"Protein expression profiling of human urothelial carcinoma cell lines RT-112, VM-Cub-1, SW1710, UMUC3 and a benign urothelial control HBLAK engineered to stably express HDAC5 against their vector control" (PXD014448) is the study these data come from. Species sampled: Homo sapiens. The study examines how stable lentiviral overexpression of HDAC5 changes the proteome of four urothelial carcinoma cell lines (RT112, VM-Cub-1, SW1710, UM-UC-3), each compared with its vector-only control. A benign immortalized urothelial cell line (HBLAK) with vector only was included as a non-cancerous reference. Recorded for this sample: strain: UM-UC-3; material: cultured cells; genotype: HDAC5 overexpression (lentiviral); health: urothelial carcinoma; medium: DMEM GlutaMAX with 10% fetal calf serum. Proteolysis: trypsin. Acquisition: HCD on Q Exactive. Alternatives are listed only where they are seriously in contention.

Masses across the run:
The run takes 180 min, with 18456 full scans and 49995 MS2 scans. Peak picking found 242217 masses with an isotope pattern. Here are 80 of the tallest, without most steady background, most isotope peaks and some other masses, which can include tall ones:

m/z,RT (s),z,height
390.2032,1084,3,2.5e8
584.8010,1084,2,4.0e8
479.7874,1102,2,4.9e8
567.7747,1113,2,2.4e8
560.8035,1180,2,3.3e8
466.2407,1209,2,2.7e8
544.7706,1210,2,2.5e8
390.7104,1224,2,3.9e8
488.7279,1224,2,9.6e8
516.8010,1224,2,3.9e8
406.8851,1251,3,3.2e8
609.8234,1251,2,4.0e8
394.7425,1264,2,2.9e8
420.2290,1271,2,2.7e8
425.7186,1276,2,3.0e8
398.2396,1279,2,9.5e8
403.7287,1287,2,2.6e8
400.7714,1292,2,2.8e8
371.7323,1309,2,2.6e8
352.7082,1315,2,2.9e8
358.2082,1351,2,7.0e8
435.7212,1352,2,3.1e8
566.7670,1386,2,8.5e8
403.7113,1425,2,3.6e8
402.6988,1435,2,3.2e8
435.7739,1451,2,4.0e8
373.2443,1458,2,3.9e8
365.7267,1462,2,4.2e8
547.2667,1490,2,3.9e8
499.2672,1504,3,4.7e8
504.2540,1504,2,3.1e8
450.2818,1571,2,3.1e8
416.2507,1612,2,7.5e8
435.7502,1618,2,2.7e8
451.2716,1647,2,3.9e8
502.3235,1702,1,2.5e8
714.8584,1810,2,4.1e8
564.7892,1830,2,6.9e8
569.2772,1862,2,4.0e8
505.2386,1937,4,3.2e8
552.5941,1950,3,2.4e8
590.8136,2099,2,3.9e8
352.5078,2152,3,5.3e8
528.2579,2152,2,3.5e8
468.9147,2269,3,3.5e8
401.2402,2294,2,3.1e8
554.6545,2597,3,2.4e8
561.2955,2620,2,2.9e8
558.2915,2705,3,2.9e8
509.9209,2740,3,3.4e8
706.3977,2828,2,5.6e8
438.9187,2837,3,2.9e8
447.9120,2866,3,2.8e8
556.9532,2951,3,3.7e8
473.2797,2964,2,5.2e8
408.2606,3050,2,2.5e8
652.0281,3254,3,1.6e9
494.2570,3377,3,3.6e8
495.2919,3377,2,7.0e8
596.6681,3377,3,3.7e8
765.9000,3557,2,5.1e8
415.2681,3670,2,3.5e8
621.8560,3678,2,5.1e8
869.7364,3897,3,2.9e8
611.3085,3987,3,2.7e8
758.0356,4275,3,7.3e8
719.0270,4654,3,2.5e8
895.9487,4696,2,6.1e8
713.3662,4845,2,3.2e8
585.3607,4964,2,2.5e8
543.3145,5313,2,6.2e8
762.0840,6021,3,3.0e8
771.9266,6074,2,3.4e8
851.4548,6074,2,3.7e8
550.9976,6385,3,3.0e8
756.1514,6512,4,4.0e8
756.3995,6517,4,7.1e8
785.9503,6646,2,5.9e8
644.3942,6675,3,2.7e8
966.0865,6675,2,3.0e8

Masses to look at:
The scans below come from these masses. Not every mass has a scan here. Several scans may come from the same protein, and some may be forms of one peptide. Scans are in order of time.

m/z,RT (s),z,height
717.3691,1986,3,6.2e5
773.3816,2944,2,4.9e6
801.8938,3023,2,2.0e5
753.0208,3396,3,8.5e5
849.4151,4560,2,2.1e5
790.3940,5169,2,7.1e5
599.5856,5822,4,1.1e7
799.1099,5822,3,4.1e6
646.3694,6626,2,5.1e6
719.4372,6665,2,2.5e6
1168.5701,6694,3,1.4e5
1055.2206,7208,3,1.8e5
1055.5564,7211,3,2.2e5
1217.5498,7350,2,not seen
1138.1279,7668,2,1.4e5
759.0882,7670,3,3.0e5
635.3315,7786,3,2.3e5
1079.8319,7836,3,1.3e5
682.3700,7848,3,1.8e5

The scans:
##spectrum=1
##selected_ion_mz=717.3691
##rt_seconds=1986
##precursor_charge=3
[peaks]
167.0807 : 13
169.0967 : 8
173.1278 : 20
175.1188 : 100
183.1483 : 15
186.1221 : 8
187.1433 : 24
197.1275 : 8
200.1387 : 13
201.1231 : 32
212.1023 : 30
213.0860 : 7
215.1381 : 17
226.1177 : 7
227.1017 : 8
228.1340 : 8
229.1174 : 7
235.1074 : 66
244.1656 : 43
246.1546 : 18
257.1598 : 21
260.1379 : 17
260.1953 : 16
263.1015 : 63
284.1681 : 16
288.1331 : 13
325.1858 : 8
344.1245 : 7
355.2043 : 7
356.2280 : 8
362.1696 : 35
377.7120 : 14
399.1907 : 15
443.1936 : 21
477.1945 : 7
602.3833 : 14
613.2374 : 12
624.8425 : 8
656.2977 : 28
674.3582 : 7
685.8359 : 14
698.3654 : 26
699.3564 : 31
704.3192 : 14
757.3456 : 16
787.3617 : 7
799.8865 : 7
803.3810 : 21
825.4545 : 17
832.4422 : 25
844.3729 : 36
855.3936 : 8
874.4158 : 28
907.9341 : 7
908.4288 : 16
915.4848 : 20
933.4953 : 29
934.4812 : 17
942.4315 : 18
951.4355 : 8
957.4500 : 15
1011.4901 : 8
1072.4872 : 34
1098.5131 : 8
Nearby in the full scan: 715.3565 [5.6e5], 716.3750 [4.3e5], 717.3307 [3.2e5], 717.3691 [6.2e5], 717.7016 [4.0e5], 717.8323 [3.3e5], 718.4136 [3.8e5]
ID: [+57.0215]-LRGIEQAVQSHAVAEEEAR (0.55)
From: MICOS complex subunit MIC60 (IMMT, Q16891), if the peptide is right
Labelled peaks: y1+ at 175.12, y2+ at 246.15, b6++ at 377.71, b12++ at 674.36, y6+ at 704.32, y7+ at 803.38, b7+ at 825.45, y8+ at 874.42, y9+ at 1011.49, y10+ at 1098.51

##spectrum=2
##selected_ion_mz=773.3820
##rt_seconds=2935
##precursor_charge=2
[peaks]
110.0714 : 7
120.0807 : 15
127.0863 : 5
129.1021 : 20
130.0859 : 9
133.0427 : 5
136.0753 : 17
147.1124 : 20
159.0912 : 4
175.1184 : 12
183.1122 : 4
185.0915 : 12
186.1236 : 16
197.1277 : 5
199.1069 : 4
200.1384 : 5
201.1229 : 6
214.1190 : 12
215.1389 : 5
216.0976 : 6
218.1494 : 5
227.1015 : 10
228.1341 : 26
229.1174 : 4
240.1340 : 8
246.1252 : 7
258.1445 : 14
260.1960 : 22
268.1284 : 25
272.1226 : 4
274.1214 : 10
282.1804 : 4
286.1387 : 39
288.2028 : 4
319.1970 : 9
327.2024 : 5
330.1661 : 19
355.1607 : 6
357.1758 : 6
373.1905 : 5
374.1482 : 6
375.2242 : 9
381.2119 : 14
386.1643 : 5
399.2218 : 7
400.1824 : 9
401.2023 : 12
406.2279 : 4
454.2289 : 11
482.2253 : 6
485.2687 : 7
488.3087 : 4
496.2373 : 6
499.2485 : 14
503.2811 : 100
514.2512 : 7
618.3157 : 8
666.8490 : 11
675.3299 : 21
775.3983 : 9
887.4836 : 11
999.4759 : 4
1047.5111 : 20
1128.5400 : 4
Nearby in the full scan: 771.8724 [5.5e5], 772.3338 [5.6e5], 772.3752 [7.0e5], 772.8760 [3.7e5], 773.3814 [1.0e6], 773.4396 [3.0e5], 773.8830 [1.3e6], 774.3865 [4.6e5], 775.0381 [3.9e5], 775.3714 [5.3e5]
ID: GDINVC[+57.0215]IVGDPSTAK (0.99)
From: DNA replication licensing factor MCM6 (MCM6, Q14566)
Labelled peaks: y1-H2O+ at 129.10, y1-NH3+ at 130.09, imm. C(cam) at 133.04, y1+ at 147.11, int(PS) at 185.09, int(NV-CO) at 186.12, y2-H2O+ at 200.14, y2-NH3+ at 201.12, int(NV) at 214.12, y2+ at 218.15, int(IN) at 228.13, int(DI) at 229.12, int(C[+57.0215]I-CO) at 246.13, a3+ at 258.14, b3-H2O+ at 268.13, int(VGD) at 272.12, int(C[+57.0215]I) at 274.12, b3+ at 286.14, y3+ at 319.20, int(INV) at 327.20, int(PSTA) at 357.18, int(VC[+57.0215]I) at 373.19, int(NVC[+57.0215]) at 374.15, b4+ at 400.18, y4+ at 406.23, b5-NH3+ at 482.23, y5-H2O+ at 485.27, b5+ at 499.25, y5+ at 503.28, y7+ at 675.33, y9+ at 887.48, y10+ at 1047.51

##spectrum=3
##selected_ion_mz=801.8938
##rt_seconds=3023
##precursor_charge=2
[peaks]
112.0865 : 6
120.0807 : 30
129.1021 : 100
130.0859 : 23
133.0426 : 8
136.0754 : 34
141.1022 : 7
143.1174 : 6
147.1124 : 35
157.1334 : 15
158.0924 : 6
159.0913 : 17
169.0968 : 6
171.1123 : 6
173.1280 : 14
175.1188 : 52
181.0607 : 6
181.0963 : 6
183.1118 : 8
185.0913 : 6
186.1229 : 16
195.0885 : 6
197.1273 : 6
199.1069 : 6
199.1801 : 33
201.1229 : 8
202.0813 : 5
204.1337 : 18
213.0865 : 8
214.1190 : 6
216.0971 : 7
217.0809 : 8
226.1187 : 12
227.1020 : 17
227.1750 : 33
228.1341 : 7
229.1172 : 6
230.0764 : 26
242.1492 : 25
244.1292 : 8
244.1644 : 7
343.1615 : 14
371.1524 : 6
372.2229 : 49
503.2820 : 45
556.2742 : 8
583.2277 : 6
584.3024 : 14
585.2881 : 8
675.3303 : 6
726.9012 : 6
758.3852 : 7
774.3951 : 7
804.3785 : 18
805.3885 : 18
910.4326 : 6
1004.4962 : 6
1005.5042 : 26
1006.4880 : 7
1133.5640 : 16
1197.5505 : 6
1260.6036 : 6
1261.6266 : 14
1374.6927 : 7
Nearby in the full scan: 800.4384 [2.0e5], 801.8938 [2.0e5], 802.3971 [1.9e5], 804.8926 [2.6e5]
Against scan 2, this peptide measures about 57.02 Da heavier. Recurring here: scan 2's y1+, y5+ and y7+. Moved by the same mass: that scan's b3+ to 343.16, b5+ to 556.27.
ID: [+57.0215]-GDINVC[+57.0215]IVGDPSTAK (0.70)
From: DNA replication licensing factor MCM6 (MCM6, Q14566), if the peptide is right
Labelled peaks: y1-H2O+ at 129.10, y1-NH3+ at 130.09, imm. C(cam) at 133.04, y1+ at 147.11, y2-NH3+ at 201.12, a2+ at 202.08, b2+ at 230.08, b3+ at 343.16, y5+ at 503.28, b5+ at 556.27, y7+ at 675.33, y8+ at 774.40, b8-H2O+ at 910.43, b11+ at 1197.55, y12+ at 1260.60

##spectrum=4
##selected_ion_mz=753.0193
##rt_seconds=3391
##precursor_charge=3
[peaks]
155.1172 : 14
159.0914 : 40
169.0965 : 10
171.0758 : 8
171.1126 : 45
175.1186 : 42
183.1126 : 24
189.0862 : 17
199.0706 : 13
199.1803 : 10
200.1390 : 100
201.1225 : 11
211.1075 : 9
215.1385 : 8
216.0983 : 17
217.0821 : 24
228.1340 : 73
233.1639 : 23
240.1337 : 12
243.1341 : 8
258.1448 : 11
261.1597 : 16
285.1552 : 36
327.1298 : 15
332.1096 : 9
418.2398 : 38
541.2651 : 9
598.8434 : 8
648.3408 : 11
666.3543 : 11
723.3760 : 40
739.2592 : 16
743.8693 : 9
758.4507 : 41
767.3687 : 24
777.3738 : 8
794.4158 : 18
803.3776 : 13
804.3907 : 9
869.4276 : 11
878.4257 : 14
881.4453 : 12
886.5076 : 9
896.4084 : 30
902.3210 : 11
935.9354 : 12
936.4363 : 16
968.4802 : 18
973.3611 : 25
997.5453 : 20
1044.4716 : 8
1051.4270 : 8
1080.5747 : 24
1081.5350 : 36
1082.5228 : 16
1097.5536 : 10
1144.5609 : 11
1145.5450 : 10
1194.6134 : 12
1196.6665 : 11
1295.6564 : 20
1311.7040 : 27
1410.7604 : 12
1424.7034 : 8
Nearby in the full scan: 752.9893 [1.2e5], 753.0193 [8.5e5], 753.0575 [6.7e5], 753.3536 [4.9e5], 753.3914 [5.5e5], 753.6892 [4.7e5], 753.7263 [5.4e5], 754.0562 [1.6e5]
ID: GLSEDTTEETLK[+57.0215]ESFDGSVR (0.75)
From: Nucleolin (NCL, P19338), if the peptide is right
Labelled peaks: b2+ at 171.11, y1+ at 175.12, b3-H2O+ at 240.13, b3+ at 258.14, int(SED) at 332.11, y4+ at 418.24, y9++ at 541.27, y7+ at 767.37, y13++ at 777.37, y15++ at 878.43, y8+ at 896.41, y16++ at 935.94, y16++ isotope at 936.44, y9+ at 1081.54, y10+ at 1194.61, y11+ at 1295.66, y12+ at 1424.70

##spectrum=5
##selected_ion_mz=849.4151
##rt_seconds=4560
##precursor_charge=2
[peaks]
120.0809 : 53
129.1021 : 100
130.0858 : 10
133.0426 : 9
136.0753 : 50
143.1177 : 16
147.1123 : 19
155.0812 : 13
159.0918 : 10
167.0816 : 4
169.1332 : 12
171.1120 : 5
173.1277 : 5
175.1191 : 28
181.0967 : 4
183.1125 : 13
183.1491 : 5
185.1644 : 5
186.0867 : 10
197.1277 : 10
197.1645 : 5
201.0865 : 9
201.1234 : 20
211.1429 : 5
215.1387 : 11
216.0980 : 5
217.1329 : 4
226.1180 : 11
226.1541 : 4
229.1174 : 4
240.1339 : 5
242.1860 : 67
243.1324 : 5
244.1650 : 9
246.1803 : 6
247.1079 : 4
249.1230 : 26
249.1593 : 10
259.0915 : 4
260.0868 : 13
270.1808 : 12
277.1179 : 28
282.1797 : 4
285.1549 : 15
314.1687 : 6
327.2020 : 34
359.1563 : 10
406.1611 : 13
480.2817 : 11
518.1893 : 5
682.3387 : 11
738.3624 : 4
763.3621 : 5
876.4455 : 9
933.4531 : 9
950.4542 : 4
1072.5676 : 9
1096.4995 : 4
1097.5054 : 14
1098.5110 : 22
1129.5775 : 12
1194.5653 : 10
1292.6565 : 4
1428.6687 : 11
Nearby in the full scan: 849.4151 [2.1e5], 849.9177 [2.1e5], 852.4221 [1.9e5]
ID: FEEYGPVIEC[+57.0215]DIVK (0.90)
From: RNA-binding protein 4 (RBM4, Q9BWF3) (or a close relative)
Labelled peaks: imm. F at 120.08, y1-H2O+ at 129.10, y1-NH3+ at 130.09, imm. C(cam) at 133.04, imm. Y at 136.08, y1+ at 147.11, y2+ at 246.18, a2+ at 249.12, b2+ at 277.12, b3+ at 406.16, int(IEC[+57.0215]D) at 518.19, y6+ at 763.36, y7+ at 876.45, y9+ at 1072.57, y11+ at 1292.66

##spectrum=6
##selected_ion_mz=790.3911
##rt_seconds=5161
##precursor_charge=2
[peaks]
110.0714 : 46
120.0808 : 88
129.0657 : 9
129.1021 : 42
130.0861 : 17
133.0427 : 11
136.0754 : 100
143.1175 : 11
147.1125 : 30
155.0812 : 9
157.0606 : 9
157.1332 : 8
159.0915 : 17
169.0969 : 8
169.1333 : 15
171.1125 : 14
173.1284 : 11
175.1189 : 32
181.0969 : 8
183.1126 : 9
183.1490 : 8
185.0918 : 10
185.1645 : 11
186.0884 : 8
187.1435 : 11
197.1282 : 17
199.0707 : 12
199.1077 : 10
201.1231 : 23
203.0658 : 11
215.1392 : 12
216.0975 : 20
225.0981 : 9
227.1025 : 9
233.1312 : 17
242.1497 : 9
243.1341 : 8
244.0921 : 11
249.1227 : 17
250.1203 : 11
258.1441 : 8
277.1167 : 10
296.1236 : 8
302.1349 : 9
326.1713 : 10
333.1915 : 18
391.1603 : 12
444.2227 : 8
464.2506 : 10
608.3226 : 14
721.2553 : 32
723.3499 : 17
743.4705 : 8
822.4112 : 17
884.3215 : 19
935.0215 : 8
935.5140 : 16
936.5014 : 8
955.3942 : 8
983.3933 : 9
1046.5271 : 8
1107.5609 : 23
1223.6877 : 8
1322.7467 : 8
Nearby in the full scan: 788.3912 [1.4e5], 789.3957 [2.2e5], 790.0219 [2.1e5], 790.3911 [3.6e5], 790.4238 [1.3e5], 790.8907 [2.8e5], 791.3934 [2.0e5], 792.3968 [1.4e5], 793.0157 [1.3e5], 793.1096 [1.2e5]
ID: SDVTNQLVDFQWK (0.99)
From: COMM domain-containing protein 6 (COMMD6, Q7Z4G1)
Labelled peaks: imm. F at 120.08, y1-H2O+ at 129.10, y1-NH3+ at 130.09, y1+ at 147.11, imm. W at 159.09, b2+ at 203.07, b3+ at 302.13, y2+ at 333.19, int(DFQ) at 391.16, y3-NH3+ at 444.22, y4+ at 608.32, y5+ at 723.35, y6+ at 822.41, y7+ at 935.51, y8-NH3+ at 1046.53

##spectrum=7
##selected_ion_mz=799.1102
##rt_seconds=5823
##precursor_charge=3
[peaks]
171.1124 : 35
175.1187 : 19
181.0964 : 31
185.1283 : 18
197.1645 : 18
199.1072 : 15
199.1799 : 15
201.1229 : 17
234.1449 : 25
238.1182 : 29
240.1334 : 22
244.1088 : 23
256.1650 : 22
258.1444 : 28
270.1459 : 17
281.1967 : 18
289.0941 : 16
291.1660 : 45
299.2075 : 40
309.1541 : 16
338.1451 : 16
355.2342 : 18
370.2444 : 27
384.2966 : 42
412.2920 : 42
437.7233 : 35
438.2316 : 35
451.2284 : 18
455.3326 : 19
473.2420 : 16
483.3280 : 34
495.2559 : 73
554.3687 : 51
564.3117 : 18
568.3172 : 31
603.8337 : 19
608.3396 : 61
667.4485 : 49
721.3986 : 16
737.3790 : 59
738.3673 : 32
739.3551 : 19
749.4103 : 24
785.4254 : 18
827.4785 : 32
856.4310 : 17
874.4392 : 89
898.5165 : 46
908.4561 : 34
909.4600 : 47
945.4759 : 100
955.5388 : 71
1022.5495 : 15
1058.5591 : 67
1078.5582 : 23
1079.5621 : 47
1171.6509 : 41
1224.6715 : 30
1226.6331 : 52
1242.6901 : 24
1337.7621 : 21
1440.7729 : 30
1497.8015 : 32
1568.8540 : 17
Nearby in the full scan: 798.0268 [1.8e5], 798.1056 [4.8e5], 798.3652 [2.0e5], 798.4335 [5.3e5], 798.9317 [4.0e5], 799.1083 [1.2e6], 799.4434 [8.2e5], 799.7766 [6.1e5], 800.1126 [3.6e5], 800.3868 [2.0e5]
ID: KGLIAAIC[+57.0215]AGPTALLAHEIGFGSK (0.99)
From: Parkinson disease protein 7 (PARK7, Q99497)
Labelled peaks: int(GL) at 171.11, int(PT-H2O) at 181.10, int(IA) at 185.13, int(PT) at 199.11, y2+ at 234.14, int(IAA) at 256.17, int(PTA) at 270.15, b3-H2O+ at 281.20, int(C[+57.0215]AG) at 289.09, y3+ at 291.17, b3+ at 299.21, int(AHE) at 338.15, int(GLIA) at 355.23, a4+ at 384.30, b4+ at 412.29, y8++ at 437.72, y4+ at 438.23, int(LAHE) at 451.23, a5+ at 455.33, y9++ at 473.24, b5+ at 483.33, y5+ at 495.26, b6+ at 554.37, b12-H2O++ at 568.32, b13-H2O++ at 603.83, y6+ at 608.34, b7+ at 667.45, y7+ at 737.38, y15++ at 749.41, b8+ at 827.48, y8-H2O+ at 856.43, y8+ at 874.44, b9+ at 898.52, y9+ at 945.48, b10+ at 955.54, y10+ at 1058.56, y11+ at 1171.65, b13+ at 1224.67, y12+ at 1242.69, b14+ at 1337.76, y14+ at 1440.77, y15+ at 1497.80, y16+ at 1568.85

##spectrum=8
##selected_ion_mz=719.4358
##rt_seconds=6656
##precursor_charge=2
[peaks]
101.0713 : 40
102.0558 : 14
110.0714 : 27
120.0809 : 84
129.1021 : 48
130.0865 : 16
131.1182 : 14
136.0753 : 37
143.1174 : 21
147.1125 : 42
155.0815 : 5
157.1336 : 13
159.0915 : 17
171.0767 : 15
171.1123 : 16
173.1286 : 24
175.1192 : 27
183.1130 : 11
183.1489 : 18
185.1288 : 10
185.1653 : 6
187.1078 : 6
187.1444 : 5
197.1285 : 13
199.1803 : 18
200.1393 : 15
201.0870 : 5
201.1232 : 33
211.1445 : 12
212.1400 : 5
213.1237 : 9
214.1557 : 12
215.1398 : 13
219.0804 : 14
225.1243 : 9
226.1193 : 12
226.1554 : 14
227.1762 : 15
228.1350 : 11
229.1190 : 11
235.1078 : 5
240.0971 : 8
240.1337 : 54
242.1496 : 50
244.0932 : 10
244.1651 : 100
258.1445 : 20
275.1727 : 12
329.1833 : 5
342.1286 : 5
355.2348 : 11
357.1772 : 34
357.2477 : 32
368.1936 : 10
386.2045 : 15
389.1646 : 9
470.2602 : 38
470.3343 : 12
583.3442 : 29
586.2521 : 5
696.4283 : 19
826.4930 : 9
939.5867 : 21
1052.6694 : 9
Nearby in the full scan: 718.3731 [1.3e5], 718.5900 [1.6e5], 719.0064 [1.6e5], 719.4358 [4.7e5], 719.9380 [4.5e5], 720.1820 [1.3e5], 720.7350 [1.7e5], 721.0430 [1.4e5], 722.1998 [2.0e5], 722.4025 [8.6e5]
ID: GSLQILDQLLLPK (0.99)
From: Methylthioribose-1-phosphate isomerase (MRI1, Q9BV20)
Labelled peaks: imm. Q at 101.07, y1-H2O+ at 129.10, y1-NH3+ at 130.09, y1+ at 147.11, y2-H2O+ at 226.16, b3-H2O+ at 240.13, y2+ at 244.17, b3+ at 258.14, int(SLQ) at 329.18, int(LQI) at 355.23, int(LDQ) at 357.18, y3+ at 357.25, b4-H2O+ at 368.19, b4+ at 386.20, int(QILD) at 470.26, y4+ at 470.33, y8+ at 939.59, y9+ at 1052.67

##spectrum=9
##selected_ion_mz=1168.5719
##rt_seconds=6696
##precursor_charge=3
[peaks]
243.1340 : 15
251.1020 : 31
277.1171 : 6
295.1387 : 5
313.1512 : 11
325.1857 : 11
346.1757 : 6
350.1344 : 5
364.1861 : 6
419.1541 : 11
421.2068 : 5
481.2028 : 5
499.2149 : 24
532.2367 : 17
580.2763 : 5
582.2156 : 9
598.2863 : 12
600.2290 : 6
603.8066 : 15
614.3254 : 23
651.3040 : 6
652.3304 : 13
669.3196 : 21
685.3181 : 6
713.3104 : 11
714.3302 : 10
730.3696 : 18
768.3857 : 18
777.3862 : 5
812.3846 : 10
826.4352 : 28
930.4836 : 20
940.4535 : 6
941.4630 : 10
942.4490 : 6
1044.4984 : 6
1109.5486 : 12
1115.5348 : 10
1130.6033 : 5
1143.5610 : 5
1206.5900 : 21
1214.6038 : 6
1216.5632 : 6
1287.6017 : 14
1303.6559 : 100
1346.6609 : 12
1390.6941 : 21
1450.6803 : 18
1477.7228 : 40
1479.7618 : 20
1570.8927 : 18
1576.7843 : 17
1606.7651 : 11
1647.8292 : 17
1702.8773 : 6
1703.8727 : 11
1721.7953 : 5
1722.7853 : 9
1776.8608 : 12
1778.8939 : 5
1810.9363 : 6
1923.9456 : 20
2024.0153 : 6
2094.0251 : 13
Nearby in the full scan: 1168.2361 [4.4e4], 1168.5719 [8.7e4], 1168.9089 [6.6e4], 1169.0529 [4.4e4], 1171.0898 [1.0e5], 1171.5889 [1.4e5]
ID: no confident match

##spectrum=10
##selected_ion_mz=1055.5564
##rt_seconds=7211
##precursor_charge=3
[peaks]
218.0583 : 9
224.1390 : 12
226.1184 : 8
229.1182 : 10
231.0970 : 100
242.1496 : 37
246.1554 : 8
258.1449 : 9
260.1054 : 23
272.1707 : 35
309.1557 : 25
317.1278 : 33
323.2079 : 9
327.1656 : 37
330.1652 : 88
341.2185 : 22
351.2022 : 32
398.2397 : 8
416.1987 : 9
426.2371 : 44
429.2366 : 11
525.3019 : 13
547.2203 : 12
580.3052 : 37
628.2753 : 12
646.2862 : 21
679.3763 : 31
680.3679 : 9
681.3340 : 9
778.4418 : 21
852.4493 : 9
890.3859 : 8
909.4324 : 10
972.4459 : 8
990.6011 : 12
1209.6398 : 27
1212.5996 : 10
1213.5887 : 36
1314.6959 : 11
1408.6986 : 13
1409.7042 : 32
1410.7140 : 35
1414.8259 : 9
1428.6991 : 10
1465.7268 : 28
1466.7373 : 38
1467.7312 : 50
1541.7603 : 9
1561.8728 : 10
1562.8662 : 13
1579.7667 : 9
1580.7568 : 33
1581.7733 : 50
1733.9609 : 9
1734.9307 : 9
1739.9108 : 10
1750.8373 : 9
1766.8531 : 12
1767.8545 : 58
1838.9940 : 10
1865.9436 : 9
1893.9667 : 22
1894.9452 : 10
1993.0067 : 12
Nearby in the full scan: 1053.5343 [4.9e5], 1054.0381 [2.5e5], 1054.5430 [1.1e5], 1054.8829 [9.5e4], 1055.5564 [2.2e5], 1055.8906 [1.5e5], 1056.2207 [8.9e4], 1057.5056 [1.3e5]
ID: TEVVC[+57.0215]GVPTQVVC[+57.0215]TAFSSHILVVVTQFGK isolated at M+2 (0.99)
From: Proteasome assembly chaperone 3 (PSMG3, Q9BT73)
Labelled peaks: b2+ at 231.10, int(PTQ-H2O) at 309.16, int(VC[+57.0215]G) at 317.13, int(PTQ) at 327.17, b3+ at 330.17, y3+ at 351.20, int(VVC[+57.0215]G) at 416.20, int(VPTQ) at 426.24, b4+ at 429.24, int(PTQVV) at 525.30, y5+ at 580.31, b6-H2O+ at 628.28, b6+ at 646.29, y6+ at 679.38, y7+ at 778.44, y9+ at 990.60, y22++ at 1209.64, y13+ at 1414.83, y14+ at 1561.87, y14+ isotope at 1562.87, y16+ at 1733.96, y17+ at 1893.97

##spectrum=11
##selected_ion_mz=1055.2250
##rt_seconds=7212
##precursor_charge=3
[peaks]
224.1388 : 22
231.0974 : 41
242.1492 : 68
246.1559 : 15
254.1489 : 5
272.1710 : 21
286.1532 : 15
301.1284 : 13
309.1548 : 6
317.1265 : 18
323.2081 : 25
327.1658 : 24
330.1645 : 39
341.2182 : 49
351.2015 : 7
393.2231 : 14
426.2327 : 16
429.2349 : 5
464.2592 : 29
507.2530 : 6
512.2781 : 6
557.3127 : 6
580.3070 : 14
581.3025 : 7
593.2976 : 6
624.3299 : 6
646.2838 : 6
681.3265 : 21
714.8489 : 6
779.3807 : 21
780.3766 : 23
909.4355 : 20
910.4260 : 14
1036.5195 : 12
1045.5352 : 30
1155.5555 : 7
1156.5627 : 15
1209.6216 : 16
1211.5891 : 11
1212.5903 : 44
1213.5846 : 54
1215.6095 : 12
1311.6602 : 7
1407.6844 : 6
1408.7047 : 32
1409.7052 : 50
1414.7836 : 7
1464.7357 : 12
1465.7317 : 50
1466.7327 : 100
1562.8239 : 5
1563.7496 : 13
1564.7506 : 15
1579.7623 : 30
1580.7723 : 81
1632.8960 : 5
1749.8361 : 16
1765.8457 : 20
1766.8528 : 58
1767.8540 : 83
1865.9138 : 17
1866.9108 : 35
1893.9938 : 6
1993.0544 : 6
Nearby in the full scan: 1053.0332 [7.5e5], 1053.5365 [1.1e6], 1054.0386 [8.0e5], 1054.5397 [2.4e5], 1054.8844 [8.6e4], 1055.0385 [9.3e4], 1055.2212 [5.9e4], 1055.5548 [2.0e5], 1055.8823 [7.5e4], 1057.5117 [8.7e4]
ID: TEVVC[+57.0215]GVPTQVVC[+57.0215]TAFSSHILVVVTQFGK isolated at M+1 (0.90)
From: Proteasome assembly chaperone 3 (PSMG3, Q9BT73)
Labelled peaks: b2+ at 231.10, b3+ at 330.16, y3+ at 351.20, b4+ at 429.23, y5+ at 580.31, b6+ at 646.28, y26-NH3++ at 1408.70, y13+ at 1414.78, y15+ at 1632.90, y17+ at 1893.99, y18+ at 1993.05

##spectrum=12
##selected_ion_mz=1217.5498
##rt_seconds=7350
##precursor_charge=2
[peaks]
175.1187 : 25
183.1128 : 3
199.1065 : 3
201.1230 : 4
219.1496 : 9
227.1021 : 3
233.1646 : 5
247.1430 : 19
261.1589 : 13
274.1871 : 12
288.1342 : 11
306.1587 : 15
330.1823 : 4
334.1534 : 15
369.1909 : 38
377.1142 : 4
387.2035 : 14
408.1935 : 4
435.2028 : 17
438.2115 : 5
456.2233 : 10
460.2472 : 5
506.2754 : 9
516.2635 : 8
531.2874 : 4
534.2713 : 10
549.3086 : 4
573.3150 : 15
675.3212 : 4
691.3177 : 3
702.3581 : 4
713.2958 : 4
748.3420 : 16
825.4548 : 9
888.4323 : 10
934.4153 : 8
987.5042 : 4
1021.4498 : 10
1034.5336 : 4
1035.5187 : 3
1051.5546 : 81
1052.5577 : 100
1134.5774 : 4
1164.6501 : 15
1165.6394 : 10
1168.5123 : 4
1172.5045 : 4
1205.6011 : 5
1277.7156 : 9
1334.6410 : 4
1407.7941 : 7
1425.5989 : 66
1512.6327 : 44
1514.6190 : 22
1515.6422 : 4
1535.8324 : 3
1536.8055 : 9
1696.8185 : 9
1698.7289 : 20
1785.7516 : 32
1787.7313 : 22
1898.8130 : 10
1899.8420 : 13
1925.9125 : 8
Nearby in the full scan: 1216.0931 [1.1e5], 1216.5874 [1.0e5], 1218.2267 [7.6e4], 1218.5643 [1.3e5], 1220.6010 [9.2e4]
ID: VTWFISWSPC[+57.0215]FSWGC[+57.0215]AGEVR isolated at M+2 (0.99)
From: DNA dC->dU-editing enzyme APOBEC-3B (APOBEC3B, Q9UH17) (or a close relative)
Labelled peaks: y1+ at 175.12, b2-H2O+ at 183.11, b2+ at 201.12, y2+ at 274.19, b3-H2O+ at 369.19, b3+ at 387.20, int(TWF) at 435.20, y4+ at 460.25, a4+ at 506.28, b4-H2O+ at 516.26, y5+ at 531.29, b4+ at 534.27, y6+ at 691.32, y12++ at 713.30, y7+ at 748.34, y8+ at 934.42, y9+ at 1021.45, y10+ at 1168.51, y12+ at 1425.60, y13+ at 1512.63, y14+ at 1698.73, y15+ at 1785.75, y16+ at 1898.81

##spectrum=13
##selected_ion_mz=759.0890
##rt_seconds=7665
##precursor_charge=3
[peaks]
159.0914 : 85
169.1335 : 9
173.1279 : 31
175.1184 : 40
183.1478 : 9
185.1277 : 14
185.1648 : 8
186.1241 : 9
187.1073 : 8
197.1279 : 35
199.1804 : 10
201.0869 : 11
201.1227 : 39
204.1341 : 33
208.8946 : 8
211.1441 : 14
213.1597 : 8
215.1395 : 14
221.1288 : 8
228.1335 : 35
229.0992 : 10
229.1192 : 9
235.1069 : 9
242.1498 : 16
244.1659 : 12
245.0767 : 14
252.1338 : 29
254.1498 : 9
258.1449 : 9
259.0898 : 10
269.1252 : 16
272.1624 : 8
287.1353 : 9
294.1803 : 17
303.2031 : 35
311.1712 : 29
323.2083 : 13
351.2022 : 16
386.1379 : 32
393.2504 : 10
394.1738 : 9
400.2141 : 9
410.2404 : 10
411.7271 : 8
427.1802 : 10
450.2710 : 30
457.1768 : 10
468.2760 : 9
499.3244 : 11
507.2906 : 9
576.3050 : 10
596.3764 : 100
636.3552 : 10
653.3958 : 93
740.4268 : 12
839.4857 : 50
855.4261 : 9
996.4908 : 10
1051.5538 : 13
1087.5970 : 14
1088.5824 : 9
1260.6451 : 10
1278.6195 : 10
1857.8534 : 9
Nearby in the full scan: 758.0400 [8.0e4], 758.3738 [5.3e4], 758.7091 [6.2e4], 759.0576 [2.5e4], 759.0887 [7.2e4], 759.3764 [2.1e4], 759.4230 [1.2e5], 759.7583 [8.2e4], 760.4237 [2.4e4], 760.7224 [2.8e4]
ID: AGASLVQLYTALTFWGPPVVGK (0.99)
From: Dihydroorotate dehydrogenase (quinone), mitochondrial (DHODH, Q02127)
Labelled peaks: imm. W at 159.09, int(PV-CO) at 169.13, int(SL-CO) at 173.13, int(AL) at 185.13, int(LV-CO) at 185.16, y2-H2O+ at 186.12, y2-NH3+ at 187.11, int(PV) at 197.13, int(SL) at 201.12, y2+ at 204.13, int(LV) at 213.16, int(LT) at 215.14, int(VQ) at 228.13, int(QL) at 242.15, int(GPP) at 252.13, int(ASL-H2O) at 254.15, b4-H2O+ at 269.13, int(ASL) at 272.16, b4+ at 287.14, int(PPV) at 294.18, y3+ at 303.20, int(GPPV) at 351.20, int(PPVV) at 393.25, b5+ at 400.21, y8-NH3++ at 411.73, int(PPVVG) at 450.27, y5+ at 499.32, y6+ at 596.38, y12++ at 636.36, y7+ at 653.40, b8+ at 740.43, y8+ at 839.49, y10+ at 1087.60

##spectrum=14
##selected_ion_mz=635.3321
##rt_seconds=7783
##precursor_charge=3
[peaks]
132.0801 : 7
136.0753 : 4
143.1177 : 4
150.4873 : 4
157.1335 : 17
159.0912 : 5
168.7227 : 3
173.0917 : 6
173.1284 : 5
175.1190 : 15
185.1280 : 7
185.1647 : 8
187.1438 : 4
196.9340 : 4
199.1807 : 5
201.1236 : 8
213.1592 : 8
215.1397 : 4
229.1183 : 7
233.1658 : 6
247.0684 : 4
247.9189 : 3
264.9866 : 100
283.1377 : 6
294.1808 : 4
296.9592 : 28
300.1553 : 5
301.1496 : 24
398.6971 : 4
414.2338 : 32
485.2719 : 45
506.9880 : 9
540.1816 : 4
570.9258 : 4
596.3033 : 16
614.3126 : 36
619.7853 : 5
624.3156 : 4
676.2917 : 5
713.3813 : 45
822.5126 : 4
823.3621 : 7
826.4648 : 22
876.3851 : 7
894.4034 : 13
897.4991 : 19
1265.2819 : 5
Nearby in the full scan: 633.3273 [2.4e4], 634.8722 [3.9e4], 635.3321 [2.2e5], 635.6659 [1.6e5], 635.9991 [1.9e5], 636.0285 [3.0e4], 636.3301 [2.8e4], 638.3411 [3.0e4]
ID: GPGTSFEFALAIVEALN[-17.0265]GK (0.70)
From: Parkinson disease protein 7 (PARK7, Q99497), if the peptide is right
Labelled peaks: int(AL-CO) at 157.13, int(AL) at 185.13, int(IV-CO) at 185.16, int(VE-CO) at 201.12, int(IV) at 213.16, int(VE) at 229.12, y3-H2O+ at 283.14, int(VEA) at 300.16, y3+ at 301.15, y4+ at 414.23, y5+ at 485.27, y6-H2O+ at 596.30, y6+ at 614.31, b7+ at 676.29, y7+ at 713.38, b8+ at 823.36, y8+ at 826.46, b9-H2O+ at 876.39, b9+ at 894.40, y9+ at 897.50

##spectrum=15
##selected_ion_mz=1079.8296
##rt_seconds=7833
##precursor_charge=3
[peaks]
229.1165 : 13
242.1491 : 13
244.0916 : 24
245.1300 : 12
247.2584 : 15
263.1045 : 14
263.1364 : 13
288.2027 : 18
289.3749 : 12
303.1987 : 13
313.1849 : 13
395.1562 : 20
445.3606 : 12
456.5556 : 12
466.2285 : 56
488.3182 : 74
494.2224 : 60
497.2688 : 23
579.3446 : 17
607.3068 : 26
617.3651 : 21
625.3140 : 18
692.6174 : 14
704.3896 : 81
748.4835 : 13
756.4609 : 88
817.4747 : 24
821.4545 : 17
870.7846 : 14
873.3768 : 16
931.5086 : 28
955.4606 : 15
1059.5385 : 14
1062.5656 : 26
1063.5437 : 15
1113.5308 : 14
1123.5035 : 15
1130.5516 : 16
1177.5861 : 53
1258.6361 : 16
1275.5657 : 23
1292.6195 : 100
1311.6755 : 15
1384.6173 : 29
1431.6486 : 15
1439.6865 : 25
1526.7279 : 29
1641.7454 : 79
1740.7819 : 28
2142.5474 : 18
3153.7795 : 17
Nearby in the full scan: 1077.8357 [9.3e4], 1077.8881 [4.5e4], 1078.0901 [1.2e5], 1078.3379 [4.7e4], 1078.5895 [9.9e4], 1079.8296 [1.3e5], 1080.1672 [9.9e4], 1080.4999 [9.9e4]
ID: EPEGVIESNWNEIVDSFDDMNLSESLLR (0.99)
From: Eukaryotic initiation factor 4A-I (EIF4A1, P60842)
Labelled peaks: int(NE) at 244.09, int(FD) at 263.10, y2+ at 288.20, b4-H2O+ at 395.16, y4+ at 488.32, b5-H2O+ at 494.22, b6-H2O+ at 607.31, y5+ at 617.37, b6+ at 625.31, y6+ at 704.39, y7+ at 817.47, y8+ at 931.51, y9+ at 1062.57, b10-H2O+ at 1123.50, y10+ at 1177.59, y11-NH3+ at 1275.57, y11+ at 1292.62, b12+ at 1384.62, y12+ at 1439.69, y13+ at 1526.73, y14+ at 1641.75, y15+ at 1740.78

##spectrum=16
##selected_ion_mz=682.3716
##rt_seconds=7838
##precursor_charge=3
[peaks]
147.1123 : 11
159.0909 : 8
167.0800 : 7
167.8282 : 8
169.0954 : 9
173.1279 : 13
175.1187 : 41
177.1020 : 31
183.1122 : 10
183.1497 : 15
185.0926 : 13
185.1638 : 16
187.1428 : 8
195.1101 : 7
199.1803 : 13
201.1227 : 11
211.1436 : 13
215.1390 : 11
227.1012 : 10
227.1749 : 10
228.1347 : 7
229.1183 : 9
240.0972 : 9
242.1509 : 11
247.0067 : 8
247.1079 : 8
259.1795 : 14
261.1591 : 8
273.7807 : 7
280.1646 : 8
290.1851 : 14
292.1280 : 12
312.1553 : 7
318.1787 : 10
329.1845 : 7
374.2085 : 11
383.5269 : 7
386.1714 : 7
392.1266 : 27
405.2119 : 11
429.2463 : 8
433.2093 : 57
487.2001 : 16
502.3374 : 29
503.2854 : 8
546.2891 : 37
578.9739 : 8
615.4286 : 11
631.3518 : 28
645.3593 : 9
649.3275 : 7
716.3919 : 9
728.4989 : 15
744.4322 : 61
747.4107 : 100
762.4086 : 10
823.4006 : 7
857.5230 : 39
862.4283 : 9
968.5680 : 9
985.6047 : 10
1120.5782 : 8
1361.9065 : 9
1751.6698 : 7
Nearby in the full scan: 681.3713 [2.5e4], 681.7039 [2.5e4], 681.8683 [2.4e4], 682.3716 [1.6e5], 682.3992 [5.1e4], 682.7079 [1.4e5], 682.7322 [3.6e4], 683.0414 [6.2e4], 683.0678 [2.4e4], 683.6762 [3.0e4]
ID: [+57.0215]-FLDLVPSLQLDPAQIYR (0.40)
From: DNA dC->dU-editing enzyme APOBEC-3B (APOBEC3B, Q9UH17) (or a close relative), if the peptide is right
Labelled peaks: y1+ at 175.12, a1+ at 177.10, a2+ at 290.19, b2+ at 318.18, y6++ at 374.21, a3+ at 405.21, b3+ at 433.21, b4+ at 546.29, b5+ at 645.36, y6+ at 747.41, y7+ at 862.43

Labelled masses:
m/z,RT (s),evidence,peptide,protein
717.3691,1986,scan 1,[+57.0215]-LRGIEQAVQSHAVAEEEAR (uncertain),"IMMT, if the peptide is right"
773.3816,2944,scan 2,GDINVC[+57.0215]IVGDPSTAK,MCM6
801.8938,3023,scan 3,[+57.0215]-GDINVC[+57.0215]IVGDPSTAK (uncertain),"MCM6, if the peptide is right"
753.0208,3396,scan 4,GLSEDTTEETLK[+57.0215]ESFDGSVR (uncertain),"NCL, if the peptide is right"
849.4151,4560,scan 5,FEEYGPVIEC[+57.0215]DIVK,RBM4 (or a close relative)
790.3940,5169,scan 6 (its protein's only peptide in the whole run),SDVTNQLVDFQWK,COMMD6 (rests on one peptide)
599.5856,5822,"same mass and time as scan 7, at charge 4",KGLIAAIC[+57.0215]AGPTALLAHEIGFGSK,PARK7
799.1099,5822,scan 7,KGLIAAIC[+57.0215]AGPTALLAHEIGFGSK,PARK7
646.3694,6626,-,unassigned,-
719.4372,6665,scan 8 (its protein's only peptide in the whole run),GSLQILDQLLLPK,MRI1 (rests on one peptide)
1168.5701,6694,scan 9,unassigned,-
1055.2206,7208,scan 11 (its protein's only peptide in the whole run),TEVVC[+57.0215]GVPTQVVC[+57.0215]TAFSSHILVVVTQFGK isolated at M+1,PSMG3 (rests on one peptide)
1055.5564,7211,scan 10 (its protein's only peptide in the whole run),TEVVC[+57.0215]GVPTQVVC[+57.0215]TAFSSHILVVVTQFGK isolated at M+2,PSMG3 (rests on one peptide)
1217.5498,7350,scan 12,VTWFISWSPC[+57.0215]FSWGC[+57.0215]AGEVR isolated at M+2,APOBEC3B (or a close relative)
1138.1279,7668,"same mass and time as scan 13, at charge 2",AGASLVQLYTALTFWGPPVVGK,DHODH
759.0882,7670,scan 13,AGASLVQLYTALTFWGPPVVGK,DHODH
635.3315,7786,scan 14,GPGTSFEFALAIVEALN[-17.0265]GK (uncertain),"PARK7, if the peptide is right"
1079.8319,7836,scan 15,EPEGVIESNWNEIVDSFDDMNLSESLLR,EIF4A1
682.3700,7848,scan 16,[+57.0215]-FLDLVPSLQLDPAQIYR (only a guess),"APOBEC3B (or a close relative), if the peptide is right"